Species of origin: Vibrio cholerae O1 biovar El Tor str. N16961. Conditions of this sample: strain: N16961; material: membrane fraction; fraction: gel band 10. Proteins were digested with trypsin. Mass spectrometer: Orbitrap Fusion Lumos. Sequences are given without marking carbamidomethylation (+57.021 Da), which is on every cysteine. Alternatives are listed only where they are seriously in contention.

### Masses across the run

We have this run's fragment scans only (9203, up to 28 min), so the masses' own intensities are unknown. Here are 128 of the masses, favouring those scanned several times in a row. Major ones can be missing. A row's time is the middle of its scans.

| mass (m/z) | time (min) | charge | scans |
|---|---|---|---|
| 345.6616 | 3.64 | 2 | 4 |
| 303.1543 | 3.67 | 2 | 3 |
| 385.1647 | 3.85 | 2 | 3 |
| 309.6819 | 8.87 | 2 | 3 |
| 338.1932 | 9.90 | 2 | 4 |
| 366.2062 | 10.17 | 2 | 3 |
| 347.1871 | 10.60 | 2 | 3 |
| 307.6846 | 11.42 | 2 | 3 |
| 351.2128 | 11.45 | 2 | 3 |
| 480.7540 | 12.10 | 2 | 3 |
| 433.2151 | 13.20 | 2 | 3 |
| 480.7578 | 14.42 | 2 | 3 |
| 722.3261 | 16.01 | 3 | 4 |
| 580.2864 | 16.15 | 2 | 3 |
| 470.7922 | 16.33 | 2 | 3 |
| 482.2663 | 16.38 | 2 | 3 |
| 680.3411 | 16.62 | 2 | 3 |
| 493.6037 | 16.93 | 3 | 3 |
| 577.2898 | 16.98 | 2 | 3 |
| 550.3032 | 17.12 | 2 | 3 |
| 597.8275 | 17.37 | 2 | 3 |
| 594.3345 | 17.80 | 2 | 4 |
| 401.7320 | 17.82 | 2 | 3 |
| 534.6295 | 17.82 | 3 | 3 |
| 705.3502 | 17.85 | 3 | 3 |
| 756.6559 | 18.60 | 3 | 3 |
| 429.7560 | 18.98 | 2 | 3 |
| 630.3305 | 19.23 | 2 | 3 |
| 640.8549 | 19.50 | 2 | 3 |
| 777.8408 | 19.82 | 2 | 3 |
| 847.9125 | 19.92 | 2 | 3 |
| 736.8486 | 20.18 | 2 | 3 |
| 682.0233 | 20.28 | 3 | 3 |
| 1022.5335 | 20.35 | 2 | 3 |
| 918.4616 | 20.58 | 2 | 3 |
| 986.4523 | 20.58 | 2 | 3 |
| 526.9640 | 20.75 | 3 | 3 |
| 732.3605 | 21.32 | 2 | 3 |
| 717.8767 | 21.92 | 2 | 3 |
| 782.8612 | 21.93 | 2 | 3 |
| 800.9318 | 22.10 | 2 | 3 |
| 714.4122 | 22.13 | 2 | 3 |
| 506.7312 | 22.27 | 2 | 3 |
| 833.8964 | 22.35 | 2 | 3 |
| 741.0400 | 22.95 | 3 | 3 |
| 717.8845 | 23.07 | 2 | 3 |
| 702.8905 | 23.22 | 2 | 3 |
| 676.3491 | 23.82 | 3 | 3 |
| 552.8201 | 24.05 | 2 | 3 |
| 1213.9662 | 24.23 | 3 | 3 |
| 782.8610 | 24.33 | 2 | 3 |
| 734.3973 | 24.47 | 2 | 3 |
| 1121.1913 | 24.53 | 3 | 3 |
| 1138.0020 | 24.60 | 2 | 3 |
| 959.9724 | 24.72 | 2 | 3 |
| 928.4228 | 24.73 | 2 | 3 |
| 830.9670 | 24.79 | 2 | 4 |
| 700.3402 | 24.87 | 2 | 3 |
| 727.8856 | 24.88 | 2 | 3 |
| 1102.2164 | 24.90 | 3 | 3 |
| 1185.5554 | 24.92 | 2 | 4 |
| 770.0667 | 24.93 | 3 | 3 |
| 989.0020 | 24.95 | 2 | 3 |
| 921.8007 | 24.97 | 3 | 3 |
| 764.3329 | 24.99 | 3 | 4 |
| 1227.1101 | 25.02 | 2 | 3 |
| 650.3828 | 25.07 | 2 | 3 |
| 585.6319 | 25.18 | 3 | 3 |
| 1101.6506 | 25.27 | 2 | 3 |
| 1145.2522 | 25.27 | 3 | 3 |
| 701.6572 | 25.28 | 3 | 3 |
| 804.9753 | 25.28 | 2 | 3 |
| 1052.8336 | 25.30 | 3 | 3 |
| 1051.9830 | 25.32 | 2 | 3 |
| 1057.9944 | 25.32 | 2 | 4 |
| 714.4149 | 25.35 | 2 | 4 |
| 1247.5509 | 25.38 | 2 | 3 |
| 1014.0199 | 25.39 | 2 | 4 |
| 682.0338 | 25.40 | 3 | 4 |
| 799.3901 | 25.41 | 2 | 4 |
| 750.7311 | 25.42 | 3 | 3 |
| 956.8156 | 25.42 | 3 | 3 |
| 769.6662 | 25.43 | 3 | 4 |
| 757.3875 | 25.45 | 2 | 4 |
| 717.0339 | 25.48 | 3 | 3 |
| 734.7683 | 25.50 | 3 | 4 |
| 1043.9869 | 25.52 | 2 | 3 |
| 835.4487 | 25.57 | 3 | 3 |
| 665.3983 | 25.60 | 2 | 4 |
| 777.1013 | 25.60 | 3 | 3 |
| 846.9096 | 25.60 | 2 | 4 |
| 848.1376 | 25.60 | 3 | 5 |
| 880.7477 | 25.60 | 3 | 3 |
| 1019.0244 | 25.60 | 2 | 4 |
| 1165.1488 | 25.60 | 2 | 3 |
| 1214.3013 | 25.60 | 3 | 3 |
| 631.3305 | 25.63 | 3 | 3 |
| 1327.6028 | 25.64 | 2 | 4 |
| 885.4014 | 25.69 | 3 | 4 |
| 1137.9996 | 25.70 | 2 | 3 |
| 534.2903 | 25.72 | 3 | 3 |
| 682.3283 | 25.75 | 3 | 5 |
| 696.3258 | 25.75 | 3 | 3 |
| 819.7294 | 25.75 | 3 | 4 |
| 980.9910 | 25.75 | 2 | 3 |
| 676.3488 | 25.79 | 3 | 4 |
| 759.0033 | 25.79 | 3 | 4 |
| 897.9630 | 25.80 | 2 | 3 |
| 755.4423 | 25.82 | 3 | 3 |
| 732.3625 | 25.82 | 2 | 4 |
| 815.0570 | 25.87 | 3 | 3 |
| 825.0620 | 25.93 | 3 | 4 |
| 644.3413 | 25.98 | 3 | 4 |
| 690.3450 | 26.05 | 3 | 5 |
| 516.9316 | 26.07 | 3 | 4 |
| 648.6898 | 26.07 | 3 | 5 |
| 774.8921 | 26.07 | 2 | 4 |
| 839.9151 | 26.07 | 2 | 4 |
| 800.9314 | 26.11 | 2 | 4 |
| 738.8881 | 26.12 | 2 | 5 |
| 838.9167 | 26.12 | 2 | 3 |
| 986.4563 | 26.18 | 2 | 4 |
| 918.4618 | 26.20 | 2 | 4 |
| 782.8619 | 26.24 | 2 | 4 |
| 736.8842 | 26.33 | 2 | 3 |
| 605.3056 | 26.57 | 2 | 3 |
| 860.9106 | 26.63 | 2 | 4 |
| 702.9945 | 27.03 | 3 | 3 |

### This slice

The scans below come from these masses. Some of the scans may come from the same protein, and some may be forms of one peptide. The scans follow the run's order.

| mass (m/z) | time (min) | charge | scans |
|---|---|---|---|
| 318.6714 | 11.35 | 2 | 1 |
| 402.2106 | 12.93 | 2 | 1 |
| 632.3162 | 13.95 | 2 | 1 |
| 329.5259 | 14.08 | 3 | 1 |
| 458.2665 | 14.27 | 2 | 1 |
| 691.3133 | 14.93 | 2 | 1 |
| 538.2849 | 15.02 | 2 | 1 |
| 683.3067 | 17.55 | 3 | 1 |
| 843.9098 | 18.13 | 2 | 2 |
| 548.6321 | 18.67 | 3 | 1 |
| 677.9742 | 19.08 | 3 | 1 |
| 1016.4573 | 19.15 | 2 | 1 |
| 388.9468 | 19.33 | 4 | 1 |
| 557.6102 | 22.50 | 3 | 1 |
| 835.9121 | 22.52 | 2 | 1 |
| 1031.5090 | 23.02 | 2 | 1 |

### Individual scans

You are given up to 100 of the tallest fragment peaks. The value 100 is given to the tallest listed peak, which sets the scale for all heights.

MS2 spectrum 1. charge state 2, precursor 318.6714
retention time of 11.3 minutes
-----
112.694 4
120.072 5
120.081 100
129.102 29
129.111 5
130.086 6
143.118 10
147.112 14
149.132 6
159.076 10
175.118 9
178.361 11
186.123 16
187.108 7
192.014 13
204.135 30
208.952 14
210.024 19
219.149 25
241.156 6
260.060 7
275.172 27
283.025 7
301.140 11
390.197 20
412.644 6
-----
Peak assignments: nothing assigned
Likeliest peptide: none found

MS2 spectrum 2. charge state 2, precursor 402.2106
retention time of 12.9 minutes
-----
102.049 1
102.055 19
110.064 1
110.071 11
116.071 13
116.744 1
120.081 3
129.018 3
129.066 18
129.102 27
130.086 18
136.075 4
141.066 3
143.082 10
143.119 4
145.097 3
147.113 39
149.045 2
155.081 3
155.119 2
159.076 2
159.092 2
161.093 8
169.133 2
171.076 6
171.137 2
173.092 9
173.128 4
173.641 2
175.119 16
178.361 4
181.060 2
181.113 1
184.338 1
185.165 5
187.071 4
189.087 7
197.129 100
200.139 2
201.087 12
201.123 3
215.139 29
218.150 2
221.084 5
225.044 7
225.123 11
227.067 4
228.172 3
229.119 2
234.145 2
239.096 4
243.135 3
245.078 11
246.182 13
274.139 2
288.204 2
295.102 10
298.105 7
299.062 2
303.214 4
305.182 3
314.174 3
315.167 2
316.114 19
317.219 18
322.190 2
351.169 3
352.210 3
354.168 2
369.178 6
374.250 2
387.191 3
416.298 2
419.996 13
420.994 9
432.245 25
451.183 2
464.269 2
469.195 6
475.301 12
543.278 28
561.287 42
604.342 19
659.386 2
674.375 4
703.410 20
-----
Peak assignments: 147.113 y1; 246.182 y2; 317.219 y3; 432.245 y4; 561.287 y5; 674.375 y6; 243.135 b2; 129.102 y1-H2O; 130.086 y1-NH3; 228.172 y2-H2O; 543.278 y5-H2O; 225.123 b2-H2O; 354.168 b3-H2O; 469.195 b4-H2O; 102.055 a1; 215.139 a2; 298.105 int(EDA-H2O); 316.114 int(EDA)
Likeliest peptide: EIEDAVK, probability 99%
Source protein: Integration host factor subunit beta (ihfB, Q9KQT4)

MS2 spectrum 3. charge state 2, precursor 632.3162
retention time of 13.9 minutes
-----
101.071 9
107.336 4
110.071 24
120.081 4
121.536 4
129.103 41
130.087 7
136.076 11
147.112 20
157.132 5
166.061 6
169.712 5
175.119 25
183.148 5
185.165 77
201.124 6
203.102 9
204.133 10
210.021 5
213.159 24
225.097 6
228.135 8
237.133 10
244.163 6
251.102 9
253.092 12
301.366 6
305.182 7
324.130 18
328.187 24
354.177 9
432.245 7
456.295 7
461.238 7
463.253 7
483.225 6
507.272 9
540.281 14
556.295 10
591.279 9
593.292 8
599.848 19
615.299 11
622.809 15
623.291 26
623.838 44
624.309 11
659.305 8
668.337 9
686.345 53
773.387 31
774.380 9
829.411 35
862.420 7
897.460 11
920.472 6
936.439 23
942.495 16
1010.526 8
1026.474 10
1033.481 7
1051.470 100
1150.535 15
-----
Peak assignments: 147.112 y1; 204.133 y2; 461.238 y4; 686.345 y6; 773.387 y7; 936.439 y8; 1051.470 y9; 1150.535 y10; 213.159 b2; 328.187 b3; 129.103 y1-H2O; 130.087 y1-NH3; 668.337 y6-H2O; 185.165 a2; 251.102 int(YS); 354.177 int(PQQ); 101.071 Imm-Q; 136.076 Imm-Y
Likeliest peptide: IVDYSPQQEGK, probability 99%
Source protein: Transcription elongation factor GreB (greB, Q9KNL7)

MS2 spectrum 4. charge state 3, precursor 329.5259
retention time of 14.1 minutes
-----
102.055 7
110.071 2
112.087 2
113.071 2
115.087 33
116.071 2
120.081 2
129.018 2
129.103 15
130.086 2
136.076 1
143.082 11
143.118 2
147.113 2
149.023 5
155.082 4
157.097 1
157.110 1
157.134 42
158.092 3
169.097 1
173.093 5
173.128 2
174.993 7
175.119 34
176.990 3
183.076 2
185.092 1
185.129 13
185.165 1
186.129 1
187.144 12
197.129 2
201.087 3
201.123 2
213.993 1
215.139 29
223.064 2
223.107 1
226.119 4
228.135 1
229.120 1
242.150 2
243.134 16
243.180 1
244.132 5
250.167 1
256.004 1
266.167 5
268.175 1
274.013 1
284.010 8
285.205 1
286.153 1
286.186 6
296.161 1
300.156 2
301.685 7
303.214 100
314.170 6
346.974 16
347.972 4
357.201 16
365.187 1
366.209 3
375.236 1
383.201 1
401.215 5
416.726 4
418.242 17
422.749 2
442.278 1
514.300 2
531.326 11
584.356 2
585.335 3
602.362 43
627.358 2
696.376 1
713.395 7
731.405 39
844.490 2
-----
Peak assignments: 175.119 y1; 303.214 y2; 418.242 y3; 531.326 y4; 266.167 y4(2+); 602.362 y5; 301.685 y5(2+); 731.405 y6; 366.209 y6(2+); 844.490 y7; 422.749 y7(2+); 143.082 b2; 157.110 y1-H2O; 158.092 y1-NH3; 285.205 y2-H2O; 286.186 y2-NH3; 401.215 y3-NH3; 514.300 y4-NH3; 584.356 y5-H2O; 585.335 y5-NH3; 713.395 y6-H2O; 357.201 y6-H2O(2+); 115.087 a2; 157.134 int(AL-CO); 173.093 int(EA-CO); 183.076 int(EA-H2O); 185.129 int(AL); 201.087 int(EA); 201.123 int(LD-CO); 215.139 int(LE-CO); 229.120 int(LD); 243.134 int(LE); 244.132 int(DK); 296.161 int(ALE-H2O); 300.156 int(ALD); 314.170 int(ALE); 102.055 Imm-E; 112.087 Imm-R-NH3
Likeliest peptide: AALEALDKR, probability 99%
Source protein: Peptidyl-prolyl cis-trans isomerase (VC_0354, Q9KV04)

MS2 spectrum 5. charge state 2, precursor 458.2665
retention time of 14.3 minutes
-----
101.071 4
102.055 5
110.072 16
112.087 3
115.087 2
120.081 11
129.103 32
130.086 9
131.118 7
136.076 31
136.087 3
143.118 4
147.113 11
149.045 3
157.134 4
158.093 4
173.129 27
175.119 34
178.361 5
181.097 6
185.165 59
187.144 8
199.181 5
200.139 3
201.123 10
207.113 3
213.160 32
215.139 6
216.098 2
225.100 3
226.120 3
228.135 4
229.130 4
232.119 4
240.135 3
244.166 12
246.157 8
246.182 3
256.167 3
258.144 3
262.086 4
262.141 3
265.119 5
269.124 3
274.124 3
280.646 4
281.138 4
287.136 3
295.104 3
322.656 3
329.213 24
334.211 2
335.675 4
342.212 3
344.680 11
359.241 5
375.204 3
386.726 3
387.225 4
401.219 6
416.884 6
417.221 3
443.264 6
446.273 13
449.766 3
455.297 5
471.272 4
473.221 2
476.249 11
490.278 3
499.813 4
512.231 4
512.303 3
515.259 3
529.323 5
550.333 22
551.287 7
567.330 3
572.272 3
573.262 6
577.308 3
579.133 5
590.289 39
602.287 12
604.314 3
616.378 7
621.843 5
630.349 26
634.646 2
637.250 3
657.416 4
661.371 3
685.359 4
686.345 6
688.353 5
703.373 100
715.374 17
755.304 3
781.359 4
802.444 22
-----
Peak assignments: 175.119 y1; 476.249 y4; 590.289 y5; 703.373 y6; 802.444 y7; 213.160 b2; 158.093 y1-NH3; 287.136 y2-NH3; 573.262 y5-NH3; 685.359 y6-H2O; 686.345 y6-NH3; 185.165 a2; 102.055 Imm-E; 112.087 Imm-R-NH3
Likeliest peptide: IVINTAER, probability 99%
Source protein: Elongation factor P-like protein (VC_1209, Q9KSP7)

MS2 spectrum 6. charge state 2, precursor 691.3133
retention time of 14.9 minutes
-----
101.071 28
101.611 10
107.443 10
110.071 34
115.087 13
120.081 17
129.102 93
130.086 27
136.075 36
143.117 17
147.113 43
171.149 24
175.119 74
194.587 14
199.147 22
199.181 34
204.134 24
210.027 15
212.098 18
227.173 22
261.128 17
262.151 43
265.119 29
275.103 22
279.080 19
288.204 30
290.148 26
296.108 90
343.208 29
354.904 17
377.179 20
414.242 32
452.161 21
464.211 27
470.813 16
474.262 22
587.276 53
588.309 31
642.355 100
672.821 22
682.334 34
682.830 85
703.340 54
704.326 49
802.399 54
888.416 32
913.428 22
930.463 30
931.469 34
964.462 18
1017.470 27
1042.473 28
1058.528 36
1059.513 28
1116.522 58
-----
Peak assignments: 175.119 y1; 288.204 y2; 474.262 y4; 588.309 y5; 703.340 y6; 802.399 y7; 930.463 y8; 1058.528 y9; 452.161 b3; 913.428 y8-NH3; 296.108 a2; 101.071 Imm-Q; 136.075 Imm-Y; 931.469 y8 iso1
Likeliest peptide: CYQQVDNGELR, probability 99%
Source protein: Uncharacterized protein (VC_1572, Q9KRR4)

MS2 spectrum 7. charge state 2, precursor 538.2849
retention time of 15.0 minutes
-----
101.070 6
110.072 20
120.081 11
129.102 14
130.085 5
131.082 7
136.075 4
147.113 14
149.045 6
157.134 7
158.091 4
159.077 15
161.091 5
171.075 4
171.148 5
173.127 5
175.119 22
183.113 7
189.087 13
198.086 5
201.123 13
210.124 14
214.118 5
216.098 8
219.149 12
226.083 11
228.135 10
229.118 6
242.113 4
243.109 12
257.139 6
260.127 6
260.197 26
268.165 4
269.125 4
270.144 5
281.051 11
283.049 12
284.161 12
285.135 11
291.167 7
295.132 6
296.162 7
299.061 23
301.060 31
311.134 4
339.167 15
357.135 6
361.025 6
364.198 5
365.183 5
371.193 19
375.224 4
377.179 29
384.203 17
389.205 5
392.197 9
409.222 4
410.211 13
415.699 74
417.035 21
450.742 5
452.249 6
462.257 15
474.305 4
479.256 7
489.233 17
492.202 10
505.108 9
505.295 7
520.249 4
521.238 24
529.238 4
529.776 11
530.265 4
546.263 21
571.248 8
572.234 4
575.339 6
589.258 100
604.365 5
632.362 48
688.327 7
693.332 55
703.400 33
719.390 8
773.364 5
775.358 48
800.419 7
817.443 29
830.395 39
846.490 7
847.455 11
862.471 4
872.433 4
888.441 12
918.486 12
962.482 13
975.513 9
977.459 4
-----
Peak assignments: 147.113 y1; 291.167 y3; 505.295 y5; 604.365 y6; 719.390 y7; 847.455 y8; 962.482 y9; 229.118 b2; 872.433 b8; 129.102 y1-H2O; 130.085 y1-NH3; 339.167 b3-H2O; 201.123 a2; 529.776 parent-NH3(2+); 101.070 Imm-Q
Likeliest peptide: LDQDVTLSGK, probability 90%
Source protein: Outer membrane protein (VC_1606, Q9KRN0)
Probable second peptide in the scan: TSISVPDSDR (2+), giving 175.119 y1; 189.087 b2; 377.179 y3; 389.205 b4; 492.202 y4; 589.258 y5; 688.327 y6; 775.358 y7; 888.441 y8

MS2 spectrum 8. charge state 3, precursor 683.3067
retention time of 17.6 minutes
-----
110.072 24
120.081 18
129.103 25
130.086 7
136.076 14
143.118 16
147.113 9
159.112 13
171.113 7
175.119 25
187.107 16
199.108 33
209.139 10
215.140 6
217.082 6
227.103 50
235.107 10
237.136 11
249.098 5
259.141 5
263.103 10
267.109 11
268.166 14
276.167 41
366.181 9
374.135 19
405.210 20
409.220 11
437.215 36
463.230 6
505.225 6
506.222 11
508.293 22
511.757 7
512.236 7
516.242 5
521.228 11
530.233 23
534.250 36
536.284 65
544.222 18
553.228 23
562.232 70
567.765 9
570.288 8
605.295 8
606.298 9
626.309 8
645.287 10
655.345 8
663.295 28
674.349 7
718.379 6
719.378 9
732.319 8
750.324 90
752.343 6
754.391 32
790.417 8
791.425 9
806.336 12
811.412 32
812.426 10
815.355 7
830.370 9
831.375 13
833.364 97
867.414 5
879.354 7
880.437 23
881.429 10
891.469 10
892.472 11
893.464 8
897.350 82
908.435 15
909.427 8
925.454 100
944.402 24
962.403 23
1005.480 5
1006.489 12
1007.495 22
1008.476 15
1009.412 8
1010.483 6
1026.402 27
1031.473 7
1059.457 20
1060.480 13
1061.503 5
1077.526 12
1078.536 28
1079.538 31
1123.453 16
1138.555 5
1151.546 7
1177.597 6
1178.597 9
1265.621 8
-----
Peak assignments: 175.119 y1; 276.167 y2; 405.210 y3; 534.250 y4; 663.295 y5; 750.324 y6; 1026.402 y8; 1123.453 y9; 562.232 y9(2+); 171.113 b2; 437.215 b4; 536.284 b5; 754.391 b7; 811.412 b8; 925.454 b9; 463.230 b9(2+); 511.757 b10(2+); 1151.546 b11; 259.141 y2-NH3; 516.242 y4-H2O; 645.287 y5-H2O; 732.319 y6-H2O; 833.364 y7-CH4SO; 879.354 y7-H2O; 962.403 y8-CH4SO; 1059.457 y9-CH4SO; 530.233 y9-CH4SO(2+); 553.228 y9-H2O(2+); 908.435 b9-NH3; 1005.480 b10-NH3; 567.765 b11-NH3(2+); 143.118 a2; 409.220 a4; 199.108 int(PE-CO); 209.139 int(HV-CO); 217.082 int(SE); 227.103 int(PE); 237.136 int(HV); 249.098 int(EH-H2O); 267.109 int(EH); 366.181 int(EHV); 374.135 int(PEM[+15.9949]); 110.072 Imm-H; 120.081 Imm-F
Likeliest peptide: GIEHVFAGNPEM[+15.9949]SEEETR, probability 99%
Source protein: Peptidyl-prolyl cis-trans isomerase (VC_0354, Q9KV04)

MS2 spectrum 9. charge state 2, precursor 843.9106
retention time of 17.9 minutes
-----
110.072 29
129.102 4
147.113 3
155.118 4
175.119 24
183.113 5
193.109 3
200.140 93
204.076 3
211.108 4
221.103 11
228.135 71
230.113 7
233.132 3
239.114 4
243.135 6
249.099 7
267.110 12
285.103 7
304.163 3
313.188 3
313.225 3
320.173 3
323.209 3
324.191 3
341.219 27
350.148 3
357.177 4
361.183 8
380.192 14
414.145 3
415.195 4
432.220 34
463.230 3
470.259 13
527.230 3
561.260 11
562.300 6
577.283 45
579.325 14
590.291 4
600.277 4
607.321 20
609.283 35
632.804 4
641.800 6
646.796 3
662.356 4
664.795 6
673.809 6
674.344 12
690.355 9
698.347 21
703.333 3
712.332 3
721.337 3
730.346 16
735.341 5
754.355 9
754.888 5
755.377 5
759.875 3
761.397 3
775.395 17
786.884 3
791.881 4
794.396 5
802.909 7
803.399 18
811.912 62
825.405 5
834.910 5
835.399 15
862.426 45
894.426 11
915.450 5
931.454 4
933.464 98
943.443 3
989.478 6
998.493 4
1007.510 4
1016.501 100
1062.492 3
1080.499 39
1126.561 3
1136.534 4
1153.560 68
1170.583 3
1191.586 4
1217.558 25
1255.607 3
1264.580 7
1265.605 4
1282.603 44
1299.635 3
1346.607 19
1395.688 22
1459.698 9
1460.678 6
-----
Peak assignments: 175.119 y1; 304.163 y2; 361.183 y3; 432.220 y4; 561.260 y5; 674.344 y6; 775.395 y7; 862.426 y8; 933.464 y9; 1080.499 y10; 1217.558 y11; 609.283 y11(2+); 1346.607 y12; 673.809 y12(2+); 1459.698 y13; 730.346 y13(2+); 786.884 y14(2+); 228.135 b2; 341.219 b3; 470.259 b4; 607.321 b5; 754.355 b6; 1126.561 b10; 1255.607 b11; 415.195 y4-NH3; 915.450 y9-H2O; 1016.501 y10-CH4SO; 1062.492 y10-H2O; 1153.560 y11-CH4SO; 577.283 y11-CH4SO(2+); 600.277 y11-H2O(2+); 1282.603 y12-CH4SO; 664.795 y12-H2O(2+); 1395.688 y13-CH4SO; 698.347 y13-CH4SO(2+); 721.337 y13-H2O(2+); 754.888 y14-CH4SO(2+); 211.108 b2-NH3; 323.209 b3-H2O; 324.191 b3-NH3; 590.291 b5-NH3; 690.355 b6-CH4SO; 761.397 b7-CH4SO; 200.140 a2; 313.225 a3; 579.325 a5; 811.912 parent-CH4SO(2+); 834.910 parent-H2O(2+); 835.399 parent-NH3(2+); 239.114 int(EH-CO); 243.135 int(LE); 249.099 int(EH-H2O); 267.110 int(EH); 285.103 int(HM[+15.9949]); 380.192 int(LEH); 414.145 int(EHM[+15.9949]); 527.230 int(LEHM[+15.9949]); 110.072 Imm-H
Likeliest peptide: NILEHM[+15.9949]ASTLEAGER, probability 99%
Source protein: Integration host factor subunit beta (ihfB, Q9KQT4)

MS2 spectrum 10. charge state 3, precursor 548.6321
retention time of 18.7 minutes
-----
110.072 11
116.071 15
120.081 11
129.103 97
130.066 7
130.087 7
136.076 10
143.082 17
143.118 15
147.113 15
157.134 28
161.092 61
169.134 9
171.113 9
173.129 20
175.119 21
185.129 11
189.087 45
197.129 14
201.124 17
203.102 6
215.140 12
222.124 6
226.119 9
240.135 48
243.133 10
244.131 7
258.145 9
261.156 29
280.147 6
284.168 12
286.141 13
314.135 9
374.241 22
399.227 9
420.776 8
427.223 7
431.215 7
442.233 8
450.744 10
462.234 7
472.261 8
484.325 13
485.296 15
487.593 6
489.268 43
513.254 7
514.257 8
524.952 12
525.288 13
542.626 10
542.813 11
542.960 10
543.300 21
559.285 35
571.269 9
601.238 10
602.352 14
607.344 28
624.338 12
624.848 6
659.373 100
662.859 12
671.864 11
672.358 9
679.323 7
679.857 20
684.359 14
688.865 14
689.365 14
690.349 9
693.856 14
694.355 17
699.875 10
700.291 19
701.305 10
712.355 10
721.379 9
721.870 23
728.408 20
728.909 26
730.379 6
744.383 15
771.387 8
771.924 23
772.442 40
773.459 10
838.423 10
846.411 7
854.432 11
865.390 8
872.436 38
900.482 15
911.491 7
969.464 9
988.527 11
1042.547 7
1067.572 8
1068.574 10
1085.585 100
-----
Peak assignments: 147.113 y1; 261.156 y2; 374.241 y3; 489.268 y4; 602.352 y5; 659.373 y6; 988.527 y9; 1085.585 y10; 543.300 y10(2+); 607.344 y11(2+); 671.864 y12(2+); 728.408 y13(2+); 771.924 y14(2+); 189.087 b2; 431.215 b4; 872.436 b8; 1042.547 b10; 129.103 y1-H2O; 130.087 y1-NH3; 244.131 y2-NH3; 1067.572 y10-H2O; 662.859 y12-H2O(2+); 854.432 b8-H2O; 161.092 a2; 542.626 parent-H2O(3+); 542.960 parent-NH3(3+); 143.118 int(IG-CO); 171.113 int(IG); 173.129 int(SI-CO); 201.124 int(SI); 215.140 int(IE-CO); 240.135 int(EK-H2O); 243.133 int(IE); 258.145 int(EK); 286.141 int(GID); 314.135 int(PSE); 399.227 int(IGID); 442.233 int(EKPS); 728.909 y13(2+) iso1; 1068.574 y10-H2O iso1
Likeliest peptide: TSIEKPSEIGIDLNK, probability 99%
Source protein: Peptidyl-prolyl cis-trans isomerase (VC_0354, Q9KV04)

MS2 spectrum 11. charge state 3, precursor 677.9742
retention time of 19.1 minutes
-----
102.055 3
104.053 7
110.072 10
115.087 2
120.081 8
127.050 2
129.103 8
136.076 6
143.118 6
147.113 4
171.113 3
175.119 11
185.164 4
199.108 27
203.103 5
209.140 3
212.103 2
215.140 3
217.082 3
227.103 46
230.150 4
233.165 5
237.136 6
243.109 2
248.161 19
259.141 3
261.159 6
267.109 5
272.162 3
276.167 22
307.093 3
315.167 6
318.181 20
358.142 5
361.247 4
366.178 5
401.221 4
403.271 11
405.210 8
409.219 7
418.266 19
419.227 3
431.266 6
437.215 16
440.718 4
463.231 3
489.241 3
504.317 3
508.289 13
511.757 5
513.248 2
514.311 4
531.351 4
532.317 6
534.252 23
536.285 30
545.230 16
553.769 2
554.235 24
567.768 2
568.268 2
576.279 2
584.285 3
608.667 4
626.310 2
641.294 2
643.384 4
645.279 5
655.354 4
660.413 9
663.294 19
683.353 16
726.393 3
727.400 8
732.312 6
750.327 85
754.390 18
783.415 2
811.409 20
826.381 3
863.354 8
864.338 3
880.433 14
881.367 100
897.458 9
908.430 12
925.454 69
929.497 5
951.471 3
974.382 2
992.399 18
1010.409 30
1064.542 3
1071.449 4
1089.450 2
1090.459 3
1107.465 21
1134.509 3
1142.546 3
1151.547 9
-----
Relative to scan 8, this peptide measures about 16.00 Da lighter. Shared peaks include that scan's b10(2+), b11, y1, y2, y3, y4, y5 and y6. Shifted by that mass, divided by the ion's charge: that scan's y8 to 1010.409, y9 to 1107.465, y9(2+) to 554.235.
Peak assignments: 175.119 y1; 276.167 y2; 405.210 y3; 534.252 y4; 663.294 y5; 750.327 y6; 881.367 y7; 1010.409 y8; 1107.465 y9; 554.235 y9(2+); 171.113 b2; 437.215 b4; 536.285 b5; 683.353 b6; 754.390 b7; 811.409 b8; 925.454 b9; 463.231 b9(2+); 511.757 b10(2+); 1151.547 b11; 576.279 b11(2+); 259.141 y2-NH3; 645.279 y5-H2O; 732.312 y6-H2O; 863.354 y7-H2O; 864.338 y7-NH3; 992.399 y8-H2O; 1089.450 y9-H2O; 545.230 y9-H2O(2+); 908.430 b9-NH3; 567.768 b11-NH3(2+); 143.118 a2; 272.162 a3; 409.219 a4; 508.289 a5; 655.354 a6; 726.393 a7; 783.415 a8; 897.458 a9; 199.108 int(PE-CO); 209.140 int(HV-CO); 212.103 int(NP); 217.082 int(SE); 227.103 int(PE); 237.136 int(HV); 243.109 int(AGN); 267.109 int(EH); 318.181 int(VFA); 358.142 int(PEM); 366.178 int(EHV); 513.248 int(EHVF); 102.055 Imm-E; 104.053 Imm-M; 110.072 Imm-H; 120.081 Imm-F; 568.268 b11-NH3(2+) iso1; 1090.459 y9-H2O iso1
Likeliest peptide: GIEHVFAGNPEMSEEETR, probability 99%
Source protein: Peptidyl-prolyl cis-trans isomerase (VC_0354, Q9KV04)

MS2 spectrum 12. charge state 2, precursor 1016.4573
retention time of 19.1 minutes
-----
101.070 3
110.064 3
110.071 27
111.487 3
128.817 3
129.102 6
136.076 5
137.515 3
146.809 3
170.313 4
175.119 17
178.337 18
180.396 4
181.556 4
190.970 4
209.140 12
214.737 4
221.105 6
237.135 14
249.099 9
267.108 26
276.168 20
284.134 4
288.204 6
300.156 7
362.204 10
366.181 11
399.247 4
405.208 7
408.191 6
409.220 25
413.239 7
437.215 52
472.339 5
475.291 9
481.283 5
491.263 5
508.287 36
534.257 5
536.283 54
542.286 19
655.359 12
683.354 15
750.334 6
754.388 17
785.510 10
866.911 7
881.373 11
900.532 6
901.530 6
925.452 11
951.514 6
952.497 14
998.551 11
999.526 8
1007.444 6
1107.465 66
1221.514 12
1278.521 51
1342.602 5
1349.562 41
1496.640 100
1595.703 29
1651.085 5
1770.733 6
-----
The same neutral mass as scan 11, in a different charge state and at about the same time. Recurring here: that scan's b9, y1, y2, y3, y4, y6, y7 and y9.
Peak assignments: 175.119 y1; 276.168 y2; 405.208 y3; 534.257 y4; 750.334 y6; 881.373 y7; 1107.465 y9; 1221.514 y10; 1278.521 y11; 1349.562 y12; 1496.640 y13; 1595.703 y14; 300.156 b3; 437.215 b4; 536.283 b5; 683.354 b6; 754.388 b7; 925.452 b9; 409.220 a4; 508.287 a5; 655.359 a6; 1007.444 parent-H2O(2+); 209.140 int(HV-CO); 237.135 int(HV); 249.099 int(EH-H2O); 267.108 int(EH); 366.181 int(EHV); 110.071 Imm-H
Likeliest peptide: GIEHVFAGNPEMSEEETR, probability 99%
Source protein: Peptidyl-prolyl cis-trans isomerase (VC_0354, Q9KV04)

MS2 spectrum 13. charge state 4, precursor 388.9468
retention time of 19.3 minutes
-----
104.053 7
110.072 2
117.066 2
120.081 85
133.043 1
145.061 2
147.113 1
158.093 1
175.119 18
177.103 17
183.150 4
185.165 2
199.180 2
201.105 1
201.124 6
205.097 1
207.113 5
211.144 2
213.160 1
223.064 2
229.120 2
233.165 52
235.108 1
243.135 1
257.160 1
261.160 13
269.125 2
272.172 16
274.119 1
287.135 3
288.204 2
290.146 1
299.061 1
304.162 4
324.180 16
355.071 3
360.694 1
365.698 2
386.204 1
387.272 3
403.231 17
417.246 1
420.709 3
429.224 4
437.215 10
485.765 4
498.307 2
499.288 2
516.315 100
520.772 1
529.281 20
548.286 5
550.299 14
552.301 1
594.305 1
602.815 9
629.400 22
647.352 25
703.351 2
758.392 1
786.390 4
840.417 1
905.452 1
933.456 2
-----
Peak assignments: 175.119 y1; 272.172 y2; 360.694 y5(2+); 429.224 y6(2+); 485.765 y7(2+); 324.180 y7(3+); 529.281 y8(2+); 602.815 y9(2+); 205.097 b2; 158.093 y1-NH3; 703.351 y5-NH3; 840.417 y6-NH3; 420.709 y6-NH3(2+); 520.772 y8-NH3(2+); 594.305 y9-NH3(2+); 177.103 a2; 110.072 Imm-H; 120.081 Imm-F
Likeliest peptide: GFGSFSLHYREPR, probability 99%
Source protein: Integration host factor subunit beta (ihfB, Q9KQT4)

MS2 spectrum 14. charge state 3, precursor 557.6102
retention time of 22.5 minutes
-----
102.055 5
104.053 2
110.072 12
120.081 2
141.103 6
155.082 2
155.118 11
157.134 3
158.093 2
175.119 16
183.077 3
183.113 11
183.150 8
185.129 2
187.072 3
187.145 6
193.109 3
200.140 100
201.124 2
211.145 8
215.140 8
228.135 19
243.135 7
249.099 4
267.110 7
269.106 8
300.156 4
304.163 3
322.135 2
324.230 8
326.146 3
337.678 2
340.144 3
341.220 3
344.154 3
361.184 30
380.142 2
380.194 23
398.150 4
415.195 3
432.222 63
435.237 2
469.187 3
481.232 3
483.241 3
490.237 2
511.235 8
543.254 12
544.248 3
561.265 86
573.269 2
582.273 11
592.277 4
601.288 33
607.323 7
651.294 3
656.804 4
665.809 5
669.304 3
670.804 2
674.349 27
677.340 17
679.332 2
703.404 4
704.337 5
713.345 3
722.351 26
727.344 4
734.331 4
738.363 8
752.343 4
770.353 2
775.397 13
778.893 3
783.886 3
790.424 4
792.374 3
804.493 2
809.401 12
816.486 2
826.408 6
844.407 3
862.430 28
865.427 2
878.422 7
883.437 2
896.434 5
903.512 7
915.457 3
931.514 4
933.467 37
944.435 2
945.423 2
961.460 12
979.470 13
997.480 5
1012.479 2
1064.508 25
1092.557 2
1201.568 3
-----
Compared with scan 9, the neutral mass is about 16.00 Da lighter. Shared peaks include that scan's y2, y3, y4, y5, y6, y7, y8 and y9. Moved by the same mass, divided by the ion's charge: that scan's b6 to 738.363, y10 to 1064.508, y11 to 1201.568, y11(2+) to 601.288, y12(2+) to 665.809.
Peak assignments: 175.119 y1; 304.163 y2; 361.184 y3; 432.222 y4; 561.265 y5; 674.349 y6; 337.678 y6(2+); 775.397 y7; 862.430 y8; 933.467 y9; 1064.508 y10; 1201.568 y11; 601.288 y11(2+); 665.809 y12(2+); 722.351 y13(2+); 778.893 y14(2+); 228.135 b2; 341.220 b3; 607.323 b5; 738.363 b6; 809.401 b7; 896.434 b8; 997.480 b9; 158.093 y1-NH3; 344.154 y3-NH3; 415.195 y4-NH3; 543.254 y5-H2O; 915.457 y9-H2O; 592.277 y11-H2O(2+); 656.804 y12-H2O(2+); 713.345 y13-H2O(2+); 792.374 b7-NH3; 878.422 b8-H2O; 979.470 b9-H2O; 490.237 b9-H2O(2+); 1092.557 b10-H2O; 200.140 a2; 187.072 int(GE); 187.145 int(TL-CO); 215.140 int(TL); 243.135 int(LE); 249.099 int(EH-H2O); 267.110 int(EH); 269.106 int(HM); 340.144 int(HMA); 380.142 int(EHM-H2O); 380.194 int(LEH); 398.150 int(EHM); 469.187 int(EHMA); 511.235 int(LEHM); 102.055 Imm-E; 104.053 Imm-M; 110.072 Imm-H
Likeliest peptide: NILEHMASTLEAGER, probability 99%
Source protein: Integration host factor subunit beta (ihfB, Q9KQT4)

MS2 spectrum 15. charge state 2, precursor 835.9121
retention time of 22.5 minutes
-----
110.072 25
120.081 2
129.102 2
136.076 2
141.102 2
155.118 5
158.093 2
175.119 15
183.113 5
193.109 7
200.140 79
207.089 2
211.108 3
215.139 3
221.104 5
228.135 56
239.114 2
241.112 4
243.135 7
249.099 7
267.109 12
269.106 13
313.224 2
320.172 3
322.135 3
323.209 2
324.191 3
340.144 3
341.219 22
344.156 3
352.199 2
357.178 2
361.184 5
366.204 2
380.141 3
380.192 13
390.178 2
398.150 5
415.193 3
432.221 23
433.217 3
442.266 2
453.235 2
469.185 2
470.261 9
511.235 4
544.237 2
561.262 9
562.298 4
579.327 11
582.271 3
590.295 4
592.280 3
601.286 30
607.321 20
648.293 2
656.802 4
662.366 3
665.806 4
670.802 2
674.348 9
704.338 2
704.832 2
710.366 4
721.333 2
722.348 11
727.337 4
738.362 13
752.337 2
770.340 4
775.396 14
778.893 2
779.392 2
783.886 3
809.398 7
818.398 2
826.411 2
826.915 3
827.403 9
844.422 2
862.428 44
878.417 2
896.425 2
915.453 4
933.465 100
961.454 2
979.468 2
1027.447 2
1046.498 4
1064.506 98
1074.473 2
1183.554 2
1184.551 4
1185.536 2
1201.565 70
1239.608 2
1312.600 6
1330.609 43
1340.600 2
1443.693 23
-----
Same neutral mass as scan 14, in a different charge state and at about the same time. The peaks in common include that scan's y8, y9, y10, y11, y11(2+), y12(2+), y13(2+) and y14(2+).
Peak assignments: 175.119 y1; 361.184 y3; 432.221 y4; 561.262 y5; 674.348 y6; 775.396 y7; 862.428 y8; 933.465 y9; 1064.506 y10; 1201.565 y11; 601.286 y11(2+); 1330.609 y12; 665.806 y12(2+); 1443.693 y13; 722.348 y13(2+); 778.893 y14(2+); 228.135 b2; 341.219 b3; 470.261 b4; 607.321 b5; 738.362 b6; 809.398 b7; 896.425 b8; 1239.608 b11; 158.093 y1-NH3; 344.156 y3-NH3; 415.193 y4-NH3; 544.237 y5-NH3; 844.422 y8-H2O; 915.453 y9-H2O; 1046.498 y10-H2O; 1183.554 y11-H2O; 592.280 y11-H2O(2+); 1312.600 y12-H2O; 656.802 y12-H2O(2+); 211.108 b2-NH3; 323.209 b3-H2O; 324.191 b3-NH3; 453.235 b4-NH3; 590.295 b5-NH3; 721.333 b6-NH3; 878.417 b8-H2O; 979.468 b9-H2O; 200.140 a2; 313.224 a3; 442.266 a4; 579.327 a5; 710.366 a6; 826.915 parent-H2O(2+); 827.403 parent-NH3(2+); 215.139 int(TL); 239.114 int(EH-CO); 241.112 int(HM-CO); 243.135 int(LE); 249.099 int(EH-H2O); 267.109 int(EH); 269.106 int(HM); 340.144 int(HMA); 380.141 int(EHM-H2O); 380.192 int(LEH); 398.150 int(EHM); 469.185 int(EHMA); 511.235 int(LEHM); 110.072 Imm-H; 779.392 y14(2+) iso1
Likeliest peptide: NILEHMASTLEAGER, probability 99%
Source protein: Integration host factor subunit beta (ihfB, Q9KQT4)

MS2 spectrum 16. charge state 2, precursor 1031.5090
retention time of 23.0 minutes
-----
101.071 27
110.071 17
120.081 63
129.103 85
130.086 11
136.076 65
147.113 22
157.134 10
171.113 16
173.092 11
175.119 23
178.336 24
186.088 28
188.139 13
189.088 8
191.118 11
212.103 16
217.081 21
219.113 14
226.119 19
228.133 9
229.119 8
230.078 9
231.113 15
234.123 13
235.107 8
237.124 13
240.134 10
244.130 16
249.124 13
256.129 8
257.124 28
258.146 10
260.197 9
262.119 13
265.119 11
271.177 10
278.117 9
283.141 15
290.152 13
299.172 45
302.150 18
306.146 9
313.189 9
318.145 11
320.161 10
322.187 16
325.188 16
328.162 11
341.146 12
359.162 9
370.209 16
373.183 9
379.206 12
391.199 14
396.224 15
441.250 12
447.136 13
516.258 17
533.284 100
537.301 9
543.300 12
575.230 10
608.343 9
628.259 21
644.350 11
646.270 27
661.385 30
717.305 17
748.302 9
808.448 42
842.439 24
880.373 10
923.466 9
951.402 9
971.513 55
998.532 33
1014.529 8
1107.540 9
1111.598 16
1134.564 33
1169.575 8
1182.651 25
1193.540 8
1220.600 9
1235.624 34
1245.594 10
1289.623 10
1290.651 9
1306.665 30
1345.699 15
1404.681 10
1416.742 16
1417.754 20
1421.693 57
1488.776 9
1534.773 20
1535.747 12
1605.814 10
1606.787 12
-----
Peak assignments: 147.113 y1; 260.197 y2; 537.301 y4; 608.343 y5; 842.439 y7; 998.532 y9; 1111.598 y10; 1182.651 y11; 1345.699 y12; 1416.742 y13; 808.448 y15(2+); 923.466 y17(2+); 217.081 b2; 447.136 b4; 575.230 b5; 646.270 b6; 717.305 b7; 880.373 b8; 951.402 b9; 129.103 y1-H2O; 130.086 y1-NH3; 628.259 b6-H2O; 189.088 a2; 226.119 int(GVS-H2O); 244.130 int(GVS); 271.177 int(KAA); 306.146 int(AAY); 391.199 int(NYL); 120.081 Imm-F; 136.076 Imm-Y; 1417.754 y13 iso1
Likeliest peptide: SEDDKAAYAIGVSFANYLK, probability 99%
Source protein: Peptidyl-prolyl cis-trans isomerase (VC_0354, Q9KV04)

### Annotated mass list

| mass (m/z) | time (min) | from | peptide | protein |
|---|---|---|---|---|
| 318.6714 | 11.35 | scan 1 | no label | - |
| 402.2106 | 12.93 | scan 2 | EIEDAVK | ihfB |
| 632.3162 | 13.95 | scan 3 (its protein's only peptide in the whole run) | IVDYSPQQEGK | greB (rests on one peptide) |
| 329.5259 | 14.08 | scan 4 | AALEALDKR | Peptidyl-prolyl cis-trans isomerase (Q9KV04) |
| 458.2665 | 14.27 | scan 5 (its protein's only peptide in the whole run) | IVINTAER | VC_1209 (rests on one peptide) |
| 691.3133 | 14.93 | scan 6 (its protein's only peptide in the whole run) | CYQQVDNGELR | Uncharacterized protein (Q9KRR4) (rests on one peptide) |
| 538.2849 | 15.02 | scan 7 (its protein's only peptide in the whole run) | LDQDVTLSGK | Outer membrane protein (Q9KRN0) (rests on one peptide) |
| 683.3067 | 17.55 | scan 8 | GIEHVFAGNPEM[+15.9949]SEEETR | Peptidyl-prolyl cis-trans isomerase (Q9KV04) |
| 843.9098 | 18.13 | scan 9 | NILEHM[+15.9949]ASTLEAGER | ihfB |
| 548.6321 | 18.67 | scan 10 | TSIEKPSEIGIDLNK | Peptidyl-prolyl cis-trans isomerase (Q9KV04) |
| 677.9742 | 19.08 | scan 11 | GIEHVFAGNPEMSEEETR | Peptidyl-prolyl cis-trans isomerase (Q9KV04) |
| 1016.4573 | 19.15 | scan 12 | GIEHVFAGNPEMSEEETR | Peptidyl-prolyl cis-trans isomerase (Q9KV04) |
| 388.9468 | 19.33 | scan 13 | GFGSFSLHYREPR | ihfB |
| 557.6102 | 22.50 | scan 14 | NILEHMASTLEAGER | ihfB |
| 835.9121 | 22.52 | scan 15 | NILEHMASTLEAGER | ihfB |
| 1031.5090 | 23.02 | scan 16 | SEDDKAAYAIGVSFANYLK | Peptidyl-prolyl cis-trans isomerase (Q9KV04) |

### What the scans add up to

- Scans 2, 9, 13, 14 and 15: 3 peptides of Integration host factor subunit beta (ihfB, Q9KQT4). These scans cover residues 21-42 and 47-59 of its 92 residues.
- Scans 4, 8, 10, 11, 12 and 16: 4 peptides of Peptidyl-prolyl cis-trans isomerase (VC_0354, Q9KV04). These scans cover residues 46-79 and 85-111 of its 259 residues.